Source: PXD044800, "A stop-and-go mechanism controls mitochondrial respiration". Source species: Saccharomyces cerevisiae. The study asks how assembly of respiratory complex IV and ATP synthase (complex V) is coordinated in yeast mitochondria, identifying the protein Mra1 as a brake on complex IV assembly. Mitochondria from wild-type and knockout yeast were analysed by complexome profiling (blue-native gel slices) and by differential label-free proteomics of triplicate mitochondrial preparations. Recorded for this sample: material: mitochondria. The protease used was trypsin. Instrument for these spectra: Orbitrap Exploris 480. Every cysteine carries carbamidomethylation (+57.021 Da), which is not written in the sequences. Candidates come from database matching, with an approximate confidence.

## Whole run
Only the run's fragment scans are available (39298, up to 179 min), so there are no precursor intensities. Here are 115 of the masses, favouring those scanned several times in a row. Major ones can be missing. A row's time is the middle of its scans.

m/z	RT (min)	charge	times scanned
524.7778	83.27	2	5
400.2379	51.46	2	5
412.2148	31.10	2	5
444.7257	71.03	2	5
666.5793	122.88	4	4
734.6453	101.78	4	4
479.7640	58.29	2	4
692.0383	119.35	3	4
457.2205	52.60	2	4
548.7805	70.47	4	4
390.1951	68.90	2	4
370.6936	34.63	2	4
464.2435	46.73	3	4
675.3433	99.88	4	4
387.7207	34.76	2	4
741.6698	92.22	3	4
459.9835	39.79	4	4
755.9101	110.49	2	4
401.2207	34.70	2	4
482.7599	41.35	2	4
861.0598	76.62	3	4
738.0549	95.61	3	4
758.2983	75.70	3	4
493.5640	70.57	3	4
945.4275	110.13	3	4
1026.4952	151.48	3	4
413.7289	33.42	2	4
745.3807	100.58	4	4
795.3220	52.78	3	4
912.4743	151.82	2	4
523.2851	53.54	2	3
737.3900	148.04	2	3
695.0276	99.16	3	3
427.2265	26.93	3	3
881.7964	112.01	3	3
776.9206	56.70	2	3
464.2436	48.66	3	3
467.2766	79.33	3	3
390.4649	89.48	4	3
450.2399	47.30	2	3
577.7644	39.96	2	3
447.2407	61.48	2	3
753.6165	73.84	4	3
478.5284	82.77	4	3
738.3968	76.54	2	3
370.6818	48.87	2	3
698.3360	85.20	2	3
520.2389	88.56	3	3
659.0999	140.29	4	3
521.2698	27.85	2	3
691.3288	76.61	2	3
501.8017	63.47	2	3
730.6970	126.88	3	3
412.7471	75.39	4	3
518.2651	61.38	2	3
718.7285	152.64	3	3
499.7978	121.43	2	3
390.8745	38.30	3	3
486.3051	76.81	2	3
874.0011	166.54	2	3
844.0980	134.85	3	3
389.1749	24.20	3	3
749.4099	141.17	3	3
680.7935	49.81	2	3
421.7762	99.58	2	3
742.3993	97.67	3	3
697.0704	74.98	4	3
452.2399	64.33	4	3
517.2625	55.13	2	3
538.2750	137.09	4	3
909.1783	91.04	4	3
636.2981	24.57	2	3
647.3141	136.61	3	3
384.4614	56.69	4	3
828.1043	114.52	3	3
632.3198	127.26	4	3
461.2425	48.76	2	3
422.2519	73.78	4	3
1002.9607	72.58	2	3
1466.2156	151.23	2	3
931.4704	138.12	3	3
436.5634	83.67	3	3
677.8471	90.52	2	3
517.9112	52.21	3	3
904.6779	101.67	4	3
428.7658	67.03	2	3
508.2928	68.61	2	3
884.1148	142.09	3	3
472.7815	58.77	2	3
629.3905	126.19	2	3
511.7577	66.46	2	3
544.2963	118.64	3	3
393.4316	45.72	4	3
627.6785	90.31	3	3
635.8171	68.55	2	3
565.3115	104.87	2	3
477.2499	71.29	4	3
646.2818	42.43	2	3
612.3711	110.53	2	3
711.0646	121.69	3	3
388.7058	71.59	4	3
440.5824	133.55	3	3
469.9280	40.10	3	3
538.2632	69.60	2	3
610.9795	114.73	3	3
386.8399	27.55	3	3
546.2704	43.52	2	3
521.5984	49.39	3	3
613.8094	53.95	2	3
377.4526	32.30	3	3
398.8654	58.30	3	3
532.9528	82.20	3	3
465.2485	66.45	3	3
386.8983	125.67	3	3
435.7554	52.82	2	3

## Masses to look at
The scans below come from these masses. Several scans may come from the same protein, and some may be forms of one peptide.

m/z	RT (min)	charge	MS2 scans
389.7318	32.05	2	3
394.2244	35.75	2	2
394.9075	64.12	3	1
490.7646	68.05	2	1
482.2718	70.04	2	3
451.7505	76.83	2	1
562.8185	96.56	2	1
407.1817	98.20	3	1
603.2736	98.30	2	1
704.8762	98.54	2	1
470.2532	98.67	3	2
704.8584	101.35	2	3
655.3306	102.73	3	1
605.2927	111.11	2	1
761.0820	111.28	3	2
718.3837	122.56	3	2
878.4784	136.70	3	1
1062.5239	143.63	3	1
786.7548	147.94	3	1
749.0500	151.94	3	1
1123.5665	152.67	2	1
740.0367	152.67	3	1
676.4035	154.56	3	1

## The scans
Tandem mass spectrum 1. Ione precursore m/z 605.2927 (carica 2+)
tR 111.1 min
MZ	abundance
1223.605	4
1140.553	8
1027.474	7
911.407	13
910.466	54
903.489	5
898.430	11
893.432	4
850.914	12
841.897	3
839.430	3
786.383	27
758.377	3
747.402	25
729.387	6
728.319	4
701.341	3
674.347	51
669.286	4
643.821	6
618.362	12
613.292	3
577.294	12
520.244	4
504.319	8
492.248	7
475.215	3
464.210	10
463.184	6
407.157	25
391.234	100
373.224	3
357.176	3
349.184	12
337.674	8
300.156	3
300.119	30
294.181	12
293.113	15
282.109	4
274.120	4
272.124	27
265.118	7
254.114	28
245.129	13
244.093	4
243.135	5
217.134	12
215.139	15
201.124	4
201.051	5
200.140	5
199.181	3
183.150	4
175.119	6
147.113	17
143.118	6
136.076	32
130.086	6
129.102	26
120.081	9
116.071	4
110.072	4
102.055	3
Peptide: [Formyl]-DGVYENIPFK, 0.85
Explained peaks: 102.055 (Imm-E); 120.081 (Imm-F); 129.102 (y1-H2O); 130.086 (y1-NH3); 136.076 (Imm-Y); 147.113 (y1); 201.051 (b2); 217.134 (internal-PF-CO); 244.093 (internal-EN); 245.129 (internal-PF); 265.118 (internal-YE-CO); 272.124 (a3); 282.109 (b3-H2O); 293.113 (internal-YE); 294.181 (y2); 300.119 (b3); 357.176 (internal-ENI); 373.224 (y3-H2O); 391.234 (y3); 407.157 (internal-YEN); 463.184 (b4); 504.319 (y4); 520.244 (internal-YENI); 618.362 (y5); 729.387 (y6-H2O); 747.402 (y6); 893.432 (y7-NH3); 910.466 (y7)

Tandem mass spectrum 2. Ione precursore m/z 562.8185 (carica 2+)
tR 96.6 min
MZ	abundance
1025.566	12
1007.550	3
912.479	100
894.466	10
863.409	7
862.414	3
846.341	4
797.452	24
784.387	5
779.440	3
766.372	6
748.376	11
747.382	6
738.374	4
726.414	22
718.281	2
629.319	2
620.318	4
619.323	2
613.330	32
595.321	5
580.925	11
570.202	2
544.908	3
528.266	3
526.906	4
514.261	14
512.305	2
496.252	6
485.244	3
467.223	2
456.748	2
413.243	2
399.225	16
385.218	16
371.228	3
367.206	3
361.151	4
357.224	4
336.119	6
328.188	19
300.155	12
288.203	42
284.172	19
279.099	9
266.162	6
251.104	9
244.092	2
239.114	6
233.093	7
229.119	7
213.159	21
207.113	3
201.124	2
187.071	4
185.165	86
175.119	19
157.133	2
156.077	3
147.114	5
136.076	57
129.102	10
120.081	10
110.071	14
Peptide: VIDAIVETHK, 0.99
Explained peaks: 110.071 (Imm-H); 129.102 (y1-H2O); 147.114 (y1); 185.165 (a2); 187.071 (internal-DA); 201.124 (internal-ID-CO); 213.159 (b2); 229.119 (internal-ID); 239.114 (internal-TH); 266.162 (y2-H2O); 284.172 (y2); 300.155 (internal-IDA); 328.188 (b3); 367.206 (y3-H2O); 371.228 (a4); 385.218 (y3); 399.225 (b4); 456.748 (y8++); 467.223 (internal-VETH); 496.252 (y4-H2O); 512.305 (b5); 514.261 (y4); 595.321 (y5-H2O); 613.330 (y5); 726.414 (y6); 779.440 (y7-H2O); 797.452 (y7); 894.466 (y8-H2O); 912.479 (y8); 1007.550 (y9-H2O); 1025.566 (y9)

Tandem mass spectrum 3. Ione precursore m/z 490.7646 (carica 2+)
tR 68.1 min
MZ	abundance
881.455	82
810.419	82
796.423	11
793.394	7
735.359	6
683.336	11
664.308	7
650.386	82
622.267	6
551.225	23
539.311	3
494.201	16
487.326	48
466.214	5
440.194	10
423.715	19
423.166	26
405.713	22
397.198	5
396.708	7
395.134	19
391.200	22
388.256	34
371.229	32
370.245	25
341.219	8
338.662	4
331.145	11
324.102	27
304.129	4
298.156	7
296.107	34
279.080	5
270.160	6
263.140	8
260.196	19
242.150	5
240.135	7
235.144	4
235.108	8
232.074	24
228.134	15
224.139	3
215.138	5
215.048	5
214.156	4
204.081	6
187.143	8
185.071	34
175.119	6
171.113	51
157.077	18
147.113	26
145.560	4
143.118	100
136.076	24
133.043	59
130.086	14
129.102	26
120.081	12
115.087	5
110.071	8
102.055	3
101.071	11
Peptide: VACYVQLK, 0.99
Explained peaks: 101.071 (Imm-Q); 129.102 (y1-H2O); 130.086 (y1-NH3); 133.043 (Imm-C(cam)); 136.076 (Imm-Y); 143.118 (a2); 147.113 (y1); 171.113 (b2); 204.081 (internal-AC-CO); 214.156 (internal-QL-CO); 228.134 (internal-VQ); 232.074 (internal-AC); 235.144 (internal-YV-CO); 242.150 (internal-QL); 260.196 (y2); 263.140 (internal-YV); 296.107 (internal-CY-CO); 324.102 (internal-CY); 331.145 (b3); 341.219 (internal-VQL); 370.245 (y3-H2O); 371.229 (y3-NH3); 388.256 (y3); 391.200 (internal-YVQ); 397.198 (y6-NH3++); 405.713 (y6++); 466.214 (a4); 487.326 (y4); 494.201 (b4); 551.225 (internal-CYVQ); 650.386 (y5); 793.394 (y6-NH3); 810.419 (y6); 881.455 (y7)

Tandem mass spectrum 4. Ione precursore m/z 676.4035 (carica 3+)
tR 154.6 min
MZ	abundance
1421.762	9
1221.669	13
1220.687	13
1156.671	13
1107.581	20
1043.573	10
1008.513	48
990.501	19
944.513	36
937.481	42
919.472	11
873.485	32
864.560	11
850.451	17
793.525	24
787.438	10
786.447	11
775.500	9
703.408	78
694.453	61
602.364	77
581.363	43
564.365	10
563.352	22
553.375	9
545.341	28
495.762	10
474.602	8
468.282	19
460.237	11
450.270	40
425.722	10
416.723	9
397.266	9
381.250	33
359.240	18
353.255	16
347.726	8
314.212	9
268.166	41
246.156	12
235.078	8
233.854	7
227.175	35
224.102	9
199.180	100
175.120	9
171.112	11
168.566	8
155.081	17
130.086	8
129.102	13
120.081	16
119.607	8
Peptide: LIPGLLSILVASM[Oxidation]TGSVLAR, 0.95
Explained peaks: 155.081 (internal-PG); 171.112 (internal-GL); 175.120 (y1); 199.180 (a2); 227.175 (b2); 246.156 (y2); 268.166 (internal-IPG); 353.255 (a4); 359.240 (y3); 381.250 (b4); 416.723 (y8-H2O++); 425.722 (y8++); 460.237 (y9-H2O++); 468.282 (internal-PGLLS); 495.762 (y10-H2O++); 545.341 (y5); 581.363 (internal-PGLLSI); 602.364 (y6); 694.453 (b7); 703.408 (y7); 786.447 (y8-CH4SO); 850.451 (y8); 873.485 (y9-CH4SO); 919.472 (y9-H2O); 937.481 (y9); 944.513 (y10-CH4SO); 990.501 (y10-H2O); 1008.513 (y10); 1107.581 (y11); 1156.671 (y12-CH4SO); 1220.687 (y12)

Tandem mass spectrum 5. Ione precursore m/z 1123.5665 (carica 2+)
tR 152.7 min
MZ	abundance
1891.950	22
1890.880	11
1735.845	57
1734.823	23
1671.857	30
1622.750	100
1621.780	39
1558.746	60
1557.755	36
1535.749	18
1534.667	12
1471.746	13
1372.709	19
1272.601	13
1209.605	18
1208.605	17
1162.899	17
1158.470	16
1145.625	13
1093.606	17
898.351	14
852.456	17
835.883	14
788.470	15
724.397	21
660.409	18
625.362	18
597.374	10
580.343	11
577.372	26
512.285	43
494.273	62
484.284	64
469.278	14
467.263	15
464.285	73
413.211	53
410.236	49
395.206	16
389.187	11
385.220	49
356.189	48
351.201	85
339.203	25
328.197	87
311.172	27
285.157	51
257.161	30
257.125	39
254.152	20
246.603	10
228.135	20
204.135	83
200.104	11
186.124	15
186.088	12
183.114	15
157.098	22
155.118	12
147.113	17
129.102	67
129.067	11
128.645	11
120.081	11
Peptide: SVAGAGVISMYDQ[Deamidated]LQM[Oxidation]ILFGK isolated at M+1, 0.75; or SVAGAGVISMYDQLQM[Oxidation]ILFGK isolated at M+2, 0.10; or SVAGAGVISMYDQLQ[Deamidated]M[Oxidation]ILFGK isolated at M+1, 0.05
Deamidation and a 13C precursor both add about 1 Da.
Explained peaks (top candidate): 120.081 (Imm-F); 129.102 (y1-H2O); 147.113 (y1); 186.124 (y2-H2O); 204.135 (y2); 351.201 (y3); 464.285 (y4); 577.372 (y5); 660.409 (y6-CH4SO); 724.397 (y6); 788.470 (y7-CH4SO); 852.456 (y7); 1209.605 (y10); 1372.709 (y11)

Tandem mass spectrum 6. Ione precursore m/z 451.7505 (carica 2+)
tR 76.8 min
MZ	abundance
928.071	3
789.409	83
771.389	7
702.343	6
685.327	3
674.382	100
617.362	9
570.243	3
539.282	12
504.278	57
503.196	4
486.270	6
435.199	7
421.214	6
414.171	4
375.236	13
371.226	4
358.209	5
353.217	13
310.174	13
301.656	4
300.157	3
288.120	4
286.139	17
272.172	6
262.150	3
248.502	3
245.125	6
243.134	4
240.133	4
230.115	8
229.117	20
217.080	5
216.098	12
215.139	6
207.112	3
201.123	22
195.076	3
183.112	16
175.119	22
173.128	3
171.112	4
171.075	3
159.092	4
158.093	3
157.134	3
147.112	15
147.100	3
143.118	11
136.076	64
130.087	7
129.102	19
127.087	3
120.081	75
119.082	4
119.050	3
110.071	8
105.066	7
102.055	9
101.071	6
Peptide: LDGLSLER, 0.99
Explained peaks: 102.055 (Imm-E); 143.118 (internal-GL-CO); 158.093 (y1-NH3); 171.112 (internal-GL); 175.119 (y1); 201.123 (a2); 215.139 (internal-LE-CO); 229.117 (b2); 243.134 (internal-LE); 286.139 (b3); 371.226 (internal-GLSL); 486.270 (y4-H2O); 504.278 (y4); 617.362 (y5); 674.382 (y6); 789.409 (y7)

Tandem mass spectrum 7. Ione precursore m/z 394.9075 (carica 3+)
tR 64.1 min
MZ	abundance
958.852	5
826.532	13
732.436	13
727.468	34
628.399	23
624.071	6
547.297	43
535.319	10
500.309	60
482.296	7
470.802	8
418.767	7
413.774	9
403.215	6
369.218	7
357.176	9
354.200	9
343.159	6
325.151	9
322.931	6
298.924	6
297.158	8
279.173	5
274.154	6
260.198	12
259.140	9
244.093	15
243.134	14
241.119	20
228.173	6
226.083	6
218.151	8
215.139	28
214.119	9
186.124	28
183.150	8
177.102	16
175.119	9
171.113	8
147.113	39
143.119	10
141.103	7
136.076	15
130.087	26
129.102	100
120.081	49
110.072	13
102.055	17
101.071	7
Peptide: LENVVKPE[Methyl]IK, 0.90
Explained peaks: 102.055 (Imm-E); 129.102 (y1-H2O); 130.087 (y1-NH3); 147.113 (y1); 215.139 (a2); 243.134 (b2); 260.198 (y2); 325.151 (internal-ENV-H2O); 343.159 (internal-ENV); 354.200 (internal-PE[Methyl]I); 357.176 (b3); 413.774 (y7++); 470.802 (y8++); 482.296 (y4-H2O); 500.309 (y4); 535.319 (y9++); 628.399 (y5); 727.468 (y6); 826.532 (y7)

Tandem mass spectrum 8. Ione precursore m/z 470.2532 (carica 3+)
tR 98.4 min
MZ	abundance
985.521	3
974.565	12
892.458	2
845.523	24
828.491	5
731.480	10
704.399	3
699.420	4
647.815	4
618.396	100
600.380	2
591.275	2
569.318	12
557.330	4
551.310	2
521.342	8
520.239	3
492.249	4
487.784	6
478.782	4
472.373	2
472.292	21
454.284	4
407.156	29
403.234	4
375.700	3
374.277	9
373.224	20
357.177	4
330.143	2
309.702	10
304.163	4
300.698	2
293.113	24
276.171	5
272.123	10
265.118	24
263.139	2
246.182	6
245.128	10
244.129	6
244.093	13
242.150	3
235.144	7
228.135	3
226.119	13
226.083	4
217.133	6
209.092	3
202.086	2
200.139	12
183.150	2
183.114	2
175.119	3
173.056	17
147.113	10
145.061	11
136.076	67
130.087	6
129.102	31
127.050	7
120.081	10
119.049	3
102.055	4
Peptide: DGVYENIPFKVK, 0.99
Explained peaks: 102.055 (Imm-E); 120.081 (Imm-F); 129.102 (y1-H2O); 130.087 (y1-NH3); 136.076 (Imm-Y); 145.061 (a2); 147.113 (y1); 173.056 (b2); 200.139 (internal-NI-CO); 217.133 (internal-PF-CO); 226.083 (internal-EN-H2O); 228.135 (internal-NI); 235.144 (internal-VY-CO); 244.093 (internal-EN); 244.129 (a3); 245.128 (internal-PF); 246.182 (y2); 263.139 (internal-VY); 265.118 (internal-YE-CO); 272.123 (b3); 276.171 (internal-FK); 293.113 (internal-YE); 309.702 (y5++); 357.177 (internal-ENI); 373.224 (internal-PFK); 374.277 (y3); 407.156 (internal-YEN); 472.292 (internal-PFKV); 478.782 (y8-H2O++); 487.784 (y8++); 520.239 (internal-YENI); 521.342 (y4); 569.318 (y9++); 618.396 (y5); 731.480 (y6); 828.491 (y7-NH3); 845.523 (y7); 974.565 (y8)

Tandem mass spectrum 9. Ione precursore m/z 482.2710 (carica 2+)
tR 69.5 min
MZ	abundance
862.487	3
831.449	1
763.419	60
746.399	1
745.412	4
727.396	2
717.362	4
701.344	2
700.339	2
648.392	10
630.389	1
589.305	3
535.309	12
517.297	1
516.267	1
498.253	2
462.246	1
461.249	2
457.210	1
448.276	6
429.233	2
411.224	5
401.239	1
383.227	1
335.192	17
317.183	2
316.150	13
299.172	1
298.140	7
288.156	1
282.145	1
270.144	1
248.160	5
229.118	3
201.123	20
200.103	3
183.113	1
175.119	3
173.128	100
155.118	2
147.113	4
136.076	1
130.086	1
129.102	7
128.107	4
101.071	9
Peptide: TVDLSISTK, 0.99
Explained peaks: 129.102 (y1-H2O); 130.086 (y1-NH3); 147.113 (y1); 173.128 (a2); 183.113 (b2-H2O); 201.123 (b2); 229.118 (internal-DL); 248.160 (y2); 288.156 (a3); 298.140 (b3-H2O); 316.150 (b3); 317.183 (y3-H2O); 335.192 (y3); 401.239 (a4); 411.224 (b4-H2O); 429.233 (b4); 448.276 (y4); 498.253 (b5-H2O); 516.267 (b5); 517.297 (y5-H2O); 535.309 (y5); 648.392 (y6); 745.412 (y7-H2O); 746.399 (y7-NH3); 763.419 (y7); 862.487 (y8)
Another precursor seems to contribute: AQVNSLIQQNTAR, charge 3, m/z 481.60; its peaks: 175.119 (y1); 200.103 (b2); 299.172 (b3); 461.249 (y4); 589.305 (y5); 717.362 (y6)

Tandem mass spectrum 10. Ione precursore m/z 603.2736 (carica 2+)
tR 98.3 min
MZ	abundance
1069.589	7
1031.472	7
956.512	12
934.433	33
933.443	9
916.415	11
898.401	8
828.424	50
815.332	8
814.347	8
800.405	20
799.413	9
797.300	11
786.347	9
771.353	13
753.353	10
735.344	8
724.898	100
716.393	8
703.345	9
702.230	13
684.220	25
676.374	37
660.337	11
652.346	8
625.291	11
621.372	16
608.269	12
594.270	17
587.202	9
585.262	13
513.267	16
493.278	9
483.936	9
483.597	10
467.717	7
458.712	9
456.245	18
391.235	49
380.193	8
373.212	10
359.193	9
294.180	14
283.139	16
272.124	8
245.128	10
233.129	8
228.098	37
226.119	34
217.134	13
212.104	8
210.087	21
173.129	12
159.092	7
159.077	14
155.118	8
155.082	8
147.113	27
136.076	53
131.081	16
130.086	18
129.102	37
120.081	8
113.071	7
Compared with scan 1, this peptide measures about 4.04 Da lighter. Shared peaks include scan 1's y1, y2 and y3.
Peptide: DGVYENIPFK, carrying an aluminium ion in place of three protons (+23.958 Da) at an undetermined site, 0.90
Explained peaks: 120.081 (Imm-F); 129.102 (y1-H2O); 130.086 (y1-NH3); 136.076 (Imm-Y); 147.113 (y1); 272.124 (b3); 294.180 (y2); 391.235 (y3); 458.712 (y7-H2O++); 467.717 (y7++); 594.270 (prec-H2O++); 684.220 (b6-H2O); 702.230 (b6); 753.353 (y6-H2O); 771.353 (y6); 797.300 (b7-H2O); 916.415 (y7-H2O); 934.433 (y7)

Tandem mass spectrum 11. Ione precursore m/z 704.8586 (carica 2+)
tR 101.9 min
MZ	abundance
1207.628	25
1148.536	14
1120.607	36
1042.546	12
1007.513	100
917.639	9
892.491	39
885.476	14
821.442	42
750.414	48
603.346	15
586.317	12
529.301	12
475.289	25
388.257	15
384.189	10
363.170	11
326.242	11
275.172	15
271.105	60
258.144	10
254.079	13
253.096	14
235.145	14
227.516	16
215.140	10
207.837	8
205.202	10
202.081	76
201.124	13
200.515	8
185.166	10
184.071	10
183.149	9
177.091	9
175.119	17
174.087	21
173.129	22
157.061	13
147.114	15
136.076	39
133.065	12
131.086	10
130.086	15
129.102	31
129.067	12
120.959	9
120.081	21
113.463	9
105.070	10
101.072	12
Peptide: NSSIDAAFQSLQK, 0.99
Explained peaks: 101.072 (Imm-Q); 120.081 (Imm-F); 129.102 (y1-H2O); 130.086 (y1-NH3); 147.114 (y1); 173.129 (internal-SI-CO); 174.087 (a2); 184.071 (b2-H2O); 201.124 (internal-SI); 202.081 (b2); 258.144 (y2-NH3); 271.105 (b3-H2O); 275.172 (y2); 384.189 (b4-H2O); 388.257 (y3); 475.289 (y4); 586.317 (y5-NH3); 603.346 (y5); 750.414 (y6); 821.442 (y7); 892.491 (y8); 1007.513 (y9); 1120.607 (y10); 1207.628 (y11)

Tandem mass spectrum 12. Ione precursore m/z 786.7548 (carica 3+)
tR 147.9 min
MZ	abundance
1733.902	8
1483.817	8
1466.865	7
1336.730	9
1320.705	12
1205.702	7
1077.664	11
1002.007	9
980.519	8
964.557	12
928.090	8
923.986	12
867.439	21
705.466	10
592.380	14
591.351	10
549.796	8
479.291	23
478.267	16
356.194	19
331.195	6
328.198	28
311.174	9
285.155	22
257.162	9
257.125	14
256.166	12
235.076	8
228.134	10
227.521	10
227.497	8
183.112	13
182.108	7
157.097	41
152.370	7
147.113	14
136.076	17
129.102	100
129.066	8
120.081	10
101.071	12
Peptide: SVAGAGVISMYDQLQMILFGKK isolated at M+2, 0.90
Explained peaks: 101.071 (Imm-Q); 120.081 (Imm-F); 129.102 (y1-H2O); 136.076 (Imm-Y); 147.113 (y1); 228.134 (internal-VAG); 257.125 (internal-AGAG); 285.155 (internal-GAGV); 479.291 (y4); 592.380 (y5); 705.466 (y6); 964.557 (y8); 1077.664 (y9); 1205.702 (y10); 1483.817 (y12)

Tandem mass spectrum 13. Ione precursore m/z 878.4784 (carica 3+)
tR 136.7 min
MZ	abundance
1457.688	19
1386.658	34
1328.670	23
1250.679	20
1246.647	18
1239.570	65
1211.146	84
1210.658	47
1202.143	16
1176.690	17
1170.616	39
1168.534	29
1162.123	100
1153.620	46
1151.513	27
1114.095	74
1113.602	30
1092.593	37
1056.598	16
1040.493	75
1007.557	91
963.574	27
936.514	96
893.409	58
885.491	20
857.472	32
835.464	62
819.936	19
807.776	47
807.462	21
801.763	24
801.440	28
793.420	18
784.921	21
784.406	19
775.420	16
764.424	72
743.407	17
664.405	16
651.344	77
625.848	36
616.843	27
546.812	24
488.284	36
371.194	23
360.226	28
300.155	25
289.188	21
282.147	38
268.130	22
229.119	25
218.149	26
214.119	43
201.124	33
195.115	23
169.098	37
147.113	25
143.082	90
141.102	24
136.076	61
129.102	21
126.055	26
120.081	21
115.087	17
Peptide: AAAPPPVRLFGVEGTYATALYQAAAK, 0.99
Explained peaks: 115.087 (a2); 120.081 (Imm-F); 129.102 (y1-H2O); 136.076 (Imm-Y); 141.102 (internal-AP-CO); 143.082 (b2); 147.113 (y1); 169.098 (internal-AP); 195.115 (internal-PP); 201.124 (y2-NH3); 214.119 (b3); 218.149 (y2); 229.119 (internal-VE); 289.188 (y3); 360.226 (y4); 488.284 (y5); 651.344 (y6); 743.407 (b8-NH3); 764.424 (y7); 835.464 (y8); 936.514 (y9); 1007.557 (y10); 1113.602 (y21++); 1114.095 (y21++ isotope); 1153.620 (y22-NH3++); 1162.123 (y22++); 1170.616 (y11); 1176.690 (b12); 1202.143 (y23-NH3++); 1210.658 (y23++); 1328.670 (y13)

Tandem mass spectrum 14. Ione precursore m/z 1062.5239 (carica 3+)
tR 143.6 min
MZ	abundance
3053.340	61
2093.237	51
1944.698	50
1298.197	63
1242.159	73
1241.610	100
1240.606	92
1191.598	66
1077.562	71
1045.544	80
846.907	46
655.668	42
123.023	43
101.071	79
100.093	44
Peptide: SNQNM[Oxidation]LTNLSQLNETLKEALSNYM[Oxidation]IQR, 0.60
Explained peaks: 101.071 (Imm-Q); 1045.544 (y18-CH4SO++); 1077.562 (y18++); 1240.606 (y10); 1241.610 (y21++); 1298.197 (y22++)

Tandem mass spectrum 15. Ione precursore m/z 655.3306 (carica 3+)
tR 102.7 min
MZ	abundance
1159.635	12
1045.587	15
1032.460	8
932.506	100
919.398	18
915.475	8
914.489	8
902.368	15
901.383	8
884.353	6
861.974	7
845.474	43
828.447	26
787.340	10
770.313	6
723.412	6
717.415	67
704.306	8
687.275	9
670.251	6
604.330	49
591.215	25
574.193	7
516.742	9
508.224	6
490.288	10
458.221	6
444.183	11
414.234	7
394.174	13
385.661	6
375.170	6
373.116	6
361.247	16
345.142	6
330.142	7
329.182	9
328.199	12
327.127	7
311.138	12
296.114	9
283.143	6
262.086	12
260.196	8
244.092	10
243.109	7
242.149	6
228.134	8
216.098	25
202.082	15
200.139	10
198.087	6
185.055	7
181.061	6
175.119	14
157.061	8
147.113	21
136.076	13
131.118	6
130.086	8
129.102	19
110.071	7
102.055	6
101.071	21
Peptide: SNQNM[Oxidation]LTNLSQLNETLK, 0.99
Explained peaks: 101.071 (Imm-Q); 102.055 (Imm-E); 129.102 (y1-H2O); 130.086 (y1-NH3); 147.113 (y1); 185.055 (b2-NH3); 198.087 (internal-TN-H2O); 200.139 (internal-NL-CO); 202.082 (b2); 216.098 (internal-TN); 228.134 (internal-NL); 242.149 (internal-QL); 243.109 (internal-NQ); 244.092 (internal-NE); 260.196 (y2); 262.086 (internal-NM[Oxidation]); 329.182 (internal-LTN); 330.142 (b3); 345.142 (internal-NET); 361.247 (y3); 375.170 (internal-NM[Oxidation]L); 414.234 (y7-H2O++); 444.183 (b4); 490.288 (y4); 574.193 (b5-NH3); 591.215 (b5); 604.330 (y5); 687.275 (b6-NH3); 704.306 (b6); 717.415 (y6); 787.340 (b7-H2O); 828.447 (y7-NH3); 845.474 (y7); 901.383 (b8-H2O); 902.368 (b8-NH3); 914.489 (y8-H2O); 915.475 (y8-NH3); 919.398 (b8); 932.506 (y8); 1045.587 (y9); 1159.635 (y10)

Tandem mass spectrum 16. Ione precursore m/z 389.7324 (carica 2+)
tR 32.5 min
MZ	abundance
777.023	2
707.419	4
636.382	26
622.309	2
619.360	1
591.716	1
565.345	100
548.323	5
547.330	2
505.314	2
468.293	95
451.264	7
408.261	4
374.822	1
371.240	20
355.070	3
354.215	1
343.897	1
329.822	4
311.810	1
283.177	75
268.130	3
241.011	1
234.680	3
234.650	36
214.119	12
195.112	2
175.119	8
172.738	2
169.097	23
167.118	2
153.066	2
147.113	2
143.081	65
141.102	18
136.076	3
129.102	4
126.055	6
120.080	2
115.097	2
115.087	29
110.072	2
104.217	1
Against scan 13, this peptide measures about 1854.96 Da lighter. Shared peaks include that scan's b2 and b3. Moved by the same mass, divided by the ion's charge: that scan's y23++ to 283.177 (y5++ here).
Peptide: AAAPPPVR, 0.99
Explained peaks: 115.087 (a2); 141.102 (internal-AP-CO); 143.081 (b2); 167.118 (internal-PP-CO); 169.097 (internal-AP); 175.119 (y1); 195.112 (internal-PP); 214.119 (b3); 234.650 (y4++); 283.177 (y5++); 354.215 (y7++); 371.240 (y3); 451.264 (y4-NH3); 468.293 (y4); 548.323 (y5-NH3); 565.345 (y5); 619.360 (y6-NH3); 636.382 (y6); 707.419 (y7)

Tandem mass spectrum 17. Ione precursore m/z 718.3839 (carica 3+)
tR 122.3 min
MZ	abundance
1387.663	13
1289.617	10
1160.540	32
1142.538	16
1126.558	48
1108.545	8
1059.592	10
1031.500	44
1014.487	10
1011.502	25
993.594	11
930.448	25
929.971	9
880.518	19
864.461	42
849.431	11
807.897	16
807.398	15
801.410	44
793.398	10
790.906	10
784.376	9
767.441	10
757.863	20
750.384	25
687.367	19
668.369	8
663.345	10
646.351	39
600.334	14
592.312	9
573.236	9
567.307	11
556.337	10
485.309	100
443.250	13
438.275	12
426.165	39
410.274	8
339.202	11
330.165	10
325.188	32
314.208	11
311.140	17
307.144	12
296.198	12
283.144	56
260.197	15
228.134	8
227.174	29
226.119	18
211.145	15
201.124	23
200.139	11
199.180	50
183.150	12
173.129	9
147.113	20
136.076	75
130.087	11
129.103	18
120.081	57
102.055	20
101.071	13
Peptide: ILSLEPLNIETENSDPQLK, 0.99
Explained peaks: 101.071 (Imm-Q); 102.055 (Imm-E); 129.103 (y1-H2O); 130.087 (y1-NH3); 147.113 (y1); 199.180 (a2); 227.174 (b2); 260.197 (y2); 296.198 (b3-H2O); 314.208 (b3); 325.188 (internal-PLN); 330.165 (internal-SLE); 339.202 (internal-PQL); 443.250 (internal-LSLE); 485.309 (y4); 556.337 (b5); 600.334 (y5); 687.367 (y6); 784.376 (y7-NH3); 790.906 (y14-NH3++); 801.410 (y7); 880.518 (b8); 930.448 (y8); 993.594 (b9); 1014.487 (y9-NH3); 1031.500 (y9); 1142.538 (y10-H2O); 1160.540 (y10); 1387.663 (y12)
Another precursor seems to contribute: FYDFFAGSQNLK, charge 2, m/z 718.85; its peaks: 311.140 (b2); 426.165 (b3); 573.236 (b4); 646.351 (y6); 864.461 (y8); 1126.558 (y10); 1289.617 (y11)

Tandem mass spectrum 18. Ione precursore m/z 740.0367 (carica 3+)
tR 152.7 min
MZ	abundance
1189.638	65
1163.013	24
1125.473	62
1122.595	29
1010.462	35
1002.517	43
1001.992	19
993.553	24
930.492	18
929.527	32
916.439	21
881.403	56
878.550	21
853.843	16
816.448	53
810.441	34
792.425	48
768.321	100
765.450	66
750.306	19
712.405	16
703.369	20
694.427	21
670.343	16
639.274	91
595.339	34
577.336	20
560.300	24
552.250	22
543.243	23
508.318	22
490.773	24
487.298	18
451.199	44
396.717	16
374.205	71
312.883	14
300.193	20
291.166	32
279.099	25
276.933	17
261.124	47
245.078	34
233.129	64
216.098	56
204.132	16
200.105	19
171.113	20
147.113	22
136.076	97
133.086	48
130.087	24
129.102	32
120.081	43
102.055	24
Peptide: TNPPSLLSVALDELESTCSGK, 0.99
Explained peaks: 102.055 (Imm-E); 129.102 (y1-H2O); 130.087 (y1-NH3); 147.113 (y1); 204.132 (y2); 216.098 (b2); 291.166 (y3); 300.193 (internal-LSV); 451.199 (y4); 552.250 (y5); 639.274 (y6); 750.306 (y7-H2O); 768.321 (y7); 792.425 (b8-H2O); 810.441 (b8); 881.403 (y8); 1001.992 (y19++); 1010.462 (y9); 1125.473 (y10)

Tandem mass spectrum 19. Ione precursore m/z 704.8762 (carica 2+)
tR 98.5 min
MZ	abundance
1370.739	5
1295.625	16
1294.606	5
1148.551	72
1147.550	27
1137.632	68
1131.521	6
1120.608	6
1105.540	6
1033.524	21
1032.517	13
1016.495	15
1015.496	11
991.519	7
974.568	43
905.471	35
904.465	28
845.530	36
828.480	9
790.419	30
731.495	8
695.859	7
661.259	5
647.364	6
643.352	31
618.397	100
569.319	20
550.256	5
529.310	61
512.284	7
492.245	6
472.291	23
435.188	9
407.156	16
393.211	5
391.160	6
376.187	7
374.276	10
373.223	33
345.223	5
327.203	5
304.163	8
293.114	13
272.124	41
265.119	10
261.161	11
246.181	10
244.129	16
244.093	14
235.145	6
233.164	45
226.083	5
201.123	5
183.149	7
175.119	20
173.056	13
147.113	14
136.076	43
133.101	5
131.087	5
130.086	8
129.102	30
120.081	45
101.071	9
Same neutral mass as scan 8, in a different charge state and at about the same time. Recurring here: scan 8's b3, y1, y2, y3, y5, y7, y8 and y9++.
Peptide: DGVYENIPFKVK, 0.99
Explained peaks: 120.081 (Imm-F); 129.102 (y1-H2O); 130.086 (y1-NH3); 136.076 (Imm-Y); 147.113 (y1); 173.056 (b2); 226.083 (internal-EN-H2O); 244.093 (internal-EN); 244.129 (a3); 246.181 (y2); 265.119 (internal-YE-CO); 272.124 (b3); 293.114 (internal-YE); 373.223 (internal-PFK); 374.276 (y3); 407.156 (internal-YEN); 435.188 (b4); 472.291 (internal-PFKV); 569.319 (y9++); 618.397 (y5); 647.364 (y11++); 845.530 (y7); 974.568 (y8); 1120.608 (y9-NH3); 1137.632 (y9)
Another precursor seems to contribute: IFDQNFNPSGIR, charge 2, m/z 704.35; its peaks: 175.119 (y1); 261.161 (b2); 345.223 (y3); 376.187 (b3); 529.310 (y5); 643.352 (y6); 790.419 (y7); 904.465 (y8); 1032.517 (y9); 1147.550 (y10)

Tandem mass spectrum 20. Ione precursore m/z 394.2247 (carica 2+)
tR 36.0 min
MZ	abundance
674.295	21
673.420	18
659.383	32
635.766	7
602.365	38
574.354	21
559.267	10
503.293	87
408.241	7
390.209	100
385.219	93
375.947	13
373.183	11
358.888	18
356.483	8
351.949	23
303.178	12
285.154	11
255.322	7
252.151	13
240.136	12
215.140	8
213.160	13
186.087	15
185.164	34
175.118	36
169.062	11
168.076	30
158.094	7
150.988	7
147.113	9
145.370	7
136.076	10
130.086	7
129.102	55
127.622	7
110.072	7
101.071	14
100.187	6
Peptide: QGVLSQR, 0.99
Explained peaks: 101.071 (a1); 158.094 (a2); 168.076 (b2-H2O); 169.062 (b2-NH3); 175.118 (y1); 185.164 (internal-VL-CO); 186.087 (b2); 213.160 (internal-VL); 252.151 (y4++); 285.154 (b3); 303.178 (y2); 373.183 (y3-NH3); 385.219 (prec-H2O++); 390.209 (y3); 503.293 (y4); 602.365 (y5); 659.383 (y6)

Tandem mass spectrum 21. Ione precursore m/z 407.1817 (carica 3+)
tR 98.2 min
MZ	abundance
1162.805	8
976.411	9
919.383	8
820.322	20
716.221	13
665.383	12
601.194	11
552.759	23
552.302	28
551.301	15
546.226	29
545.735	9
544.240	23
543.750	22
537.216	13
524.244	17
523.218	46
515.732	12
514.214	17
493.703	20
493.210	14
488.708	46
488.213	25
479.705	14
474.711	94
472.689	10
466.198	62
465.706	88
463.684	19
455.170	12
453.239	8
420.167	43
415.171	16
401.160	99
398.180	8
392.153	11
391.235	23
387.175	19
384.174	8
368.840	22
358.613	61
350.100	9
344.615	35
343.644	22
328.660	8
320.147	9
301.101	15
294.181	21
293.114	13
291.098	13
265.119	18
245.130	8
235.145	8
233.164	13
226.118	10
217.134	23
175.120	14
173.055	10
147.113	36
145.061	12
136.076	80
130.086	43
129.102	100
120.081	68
Against scan 1, this peptide measures about 9.95 Da heavier. Recurring here: scan 1's y1, y2 and y3.
Peptide: DGVYENIPFK with a calcium ion in place of two protons (+37.947 Da) (unlocalised), 0.90
Explained peaks: 120.081 (Imm-F); 129.102 (y1-H2O); 130.086 (y1-NH3); 136.076 (Imm-Y); 145.061 (a2); 147.113 (y1); 173.055 (b2); 294.181 (y2); 368.840 (y9+++); 384.174 (y6-H2O++); 391.235 (y3); 465.706 (y7-H2O++); 466.198 (y7-NH3++); 474.711 (y7++); 515.732 (y8-NH3++); 524.244 (y8++); 543.750 (y9-H2O++); 544.240 (y9-NH3++); 552.759 (y9++); 716.221 (b6)

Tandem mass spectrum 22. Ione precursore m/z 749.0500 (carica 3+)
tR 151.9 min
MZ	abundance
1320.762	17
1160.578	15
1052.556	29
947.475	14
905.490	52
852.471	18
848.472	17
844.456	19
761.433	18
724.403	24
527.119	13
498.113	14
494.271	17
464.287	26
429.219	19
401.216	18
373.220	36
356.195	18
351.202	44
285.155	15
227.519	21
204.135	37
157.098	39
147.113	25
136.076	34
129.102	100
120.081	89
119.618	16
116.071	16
Peptide: SVAGAGVISMYDQLQM[Oxidation]ILFGK isolated at M+1, 0.85
Explained peaks: 120.081 (Imm-F); 129.102 (y1-H2O); 136.076 (Imm-Y); 147.113 (y1); 204.135 (y2); 285.155 (internal-GAGV); 351.202 (y3); 464.287 (y4); 724.403 (y6); 852.471 (y7)

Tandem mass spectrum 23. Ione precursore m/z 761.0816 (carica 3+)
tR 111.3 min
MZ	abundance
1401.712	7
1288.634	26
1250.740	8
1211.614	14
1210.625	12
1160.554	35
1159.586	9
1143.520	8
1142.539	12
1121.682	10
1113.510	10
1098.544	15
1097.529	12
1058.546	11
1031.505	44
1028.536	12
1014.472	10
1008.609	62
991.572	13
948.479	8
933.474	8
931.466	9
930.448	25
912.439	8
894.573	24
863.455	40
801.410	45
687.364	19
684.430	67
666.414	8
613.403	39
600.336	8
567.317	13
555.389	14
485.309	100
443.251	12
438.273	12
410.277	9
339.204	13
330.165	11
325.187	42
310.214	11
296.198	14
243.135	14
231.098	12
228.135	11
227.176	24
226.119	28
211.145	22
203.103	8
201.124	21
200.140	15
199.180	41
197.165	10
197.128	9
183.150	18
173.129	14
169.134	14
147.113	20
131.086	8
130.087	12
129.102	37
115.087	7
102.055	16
Relative to scan 17, the neutral mass is about 128.09 Da heavier. Shared peaks include scan 17's y1, y4, y5, y6, y7, y8, y9 and y10. Shifted by that mass: that scan's b5 to 684.430 (b6 here), b8 to 1008.609 (b9 here), b9 to 1121.682 (b10 here).
Peptide: KILSLEPLNIETENSDPQLK, 0.99
Explained peaks: 102.055 (Imm-E); 129.102 (y1-H2O); 130.087 (y1-NH3); 147.113 (y1); 169.134 (b3-H2O++); 173.129 (internal-LS-CO); 183.150 (internal-PL-CO); 199.180 (internal-IL-CO); 200.140 (internal-LN-CO); 201.124 (internal-LS); 203.103 (internal-ET-CO); 211.145 (internal-PL); 226.119 (internal-PQ); 227.176 (internal-IL); 228.135 (internal-LN); 231.098 (internal-ET); 243.135 (internal-LE); 325.187 (internal-PLN); 330.165 (internal-SLE); 339.204 (internal-PQL); 438.273 (internal-PLNI); 443.251 (internal-LSLE); 485.309 (y4); 555.389 (b5); 567.317 (internal-PLNIE); 600.336 (y5); 666.414 (b6-H2O); 684.430 (b6); 687.364 (y6); 801.410 (y7); 894.573 (b8); 912.439 (y8-H2O); 930.448 (y8); 991.572 (b9-NH3); 1008.609 (b9); 1014.472 (y9-NH3); 1031.505 (y9); 1121.682 (b10); 1142.539 (y10-H2O); 1143.520 (y10-NH3); 1160.554 (y10); 1250.740 (b11)

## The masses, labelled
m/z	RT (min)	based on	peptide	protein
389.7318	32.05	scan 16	AAAPPPVR	ATP5
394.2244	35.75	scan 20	QGVLSQR	MIC26
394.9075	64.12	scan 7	LENVVKPE[Methyl]IK	ATP5
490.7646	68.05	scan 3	VACYVQLK	COX8
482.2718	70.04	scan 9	TVDLSISTK	ATP5
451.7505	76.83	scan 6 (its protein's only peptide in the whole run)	LDGLSLER	UTP25 (rests on one peptide)
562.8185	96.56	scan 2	VIDAIVETHK	ATP5
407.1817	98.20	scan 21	DGVYENIPFK with a calcium ion in place of two protons (+37.947 Da); the site is not settled	COX8
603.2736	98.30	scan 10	DGVYENIPFK, carrying an aluminium ion in place of three protons (+23.958 Da) at an undetermined site	COX8
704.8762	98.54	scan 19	DGVYENIPFKVK	COX8
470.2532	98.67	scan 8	DGVYENIPFKVK	COX8
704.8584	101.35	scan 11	NSSIDAAFQSLQK	ATP5
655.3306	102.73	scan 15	SNQNM[Oxidation]LTNLSQLNETLK	MIC60
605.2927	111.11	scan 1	[Formyl]-DGVYENIPFK	COX8
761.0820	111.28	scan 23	KILSLEPLNIETENSDPQLK	MIC60
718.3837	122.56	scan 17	ILSLEPLNIETENSDPQLK	MIC60
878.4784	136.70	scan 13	AAAPPPVRLFGVEGTYATALYQAAAK	ATP5
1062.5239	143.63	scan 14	SNQNM[Oxidation]LTNLSQLNETLKEALSNYM[Oxidation]IQR (uncertain)	MIC60, if the peptide is right
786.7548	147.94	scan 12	SVAGAGVISMYDQLQMILFGKK isolated at M+2	AAC3
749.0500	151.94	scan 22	SVAGAGVISMYDQLQM[Oxidation]ILFGK isolated at M+1	AAC3
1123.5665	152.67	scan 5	SVAGAGVISMYDQ[Deamidated]LQM[Oxidation]ILFGK isolated at M+1 (uncertain)	AAC3
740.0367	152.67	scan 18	TNPPSLLSVALDELESTCSGK	MIC60
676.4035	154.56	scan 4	LIPGLLSILVASM[Oxidation]TGSVLAR	MIC26

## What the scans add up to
- Scans 1, 3, 8, 10, 19 and 21: 3 peptides of Cytochrome c oxidase subunit 8, mitochondrial (COX8, P04039). These scans cover residues 32-43 and 66-73 of its 78 residues.
- Scans 2, 7, 9, 11, 13 and 16: 6 peptides of ATP synthase subunit 5, mitochondrial (ATP5, P09457). These scans cover residues 21-59, 87-96, 172-181 and 192-200 of its 212 residues.
- Scans 4 and 20: 2 peptides of MICOS subunit MIC26 (MIC26, P50087). These scans cover residues 41-47 and 120-139 of its 233 residues.
- Scans 5, 12 and 22: 2 peptides of ADP,ATP carrier protein 3 (AAC3, P18238). These scans cover residues 284-305 of its 307 residues.
- Scans 15, 17, 18 and 23: 4 peptides of MICOS complex subunit MIC60 (MIC60, P36112). These scans cover residues 128-147, 178-194 and 402-422 of its 540 residues. Scan 14 may belong here too.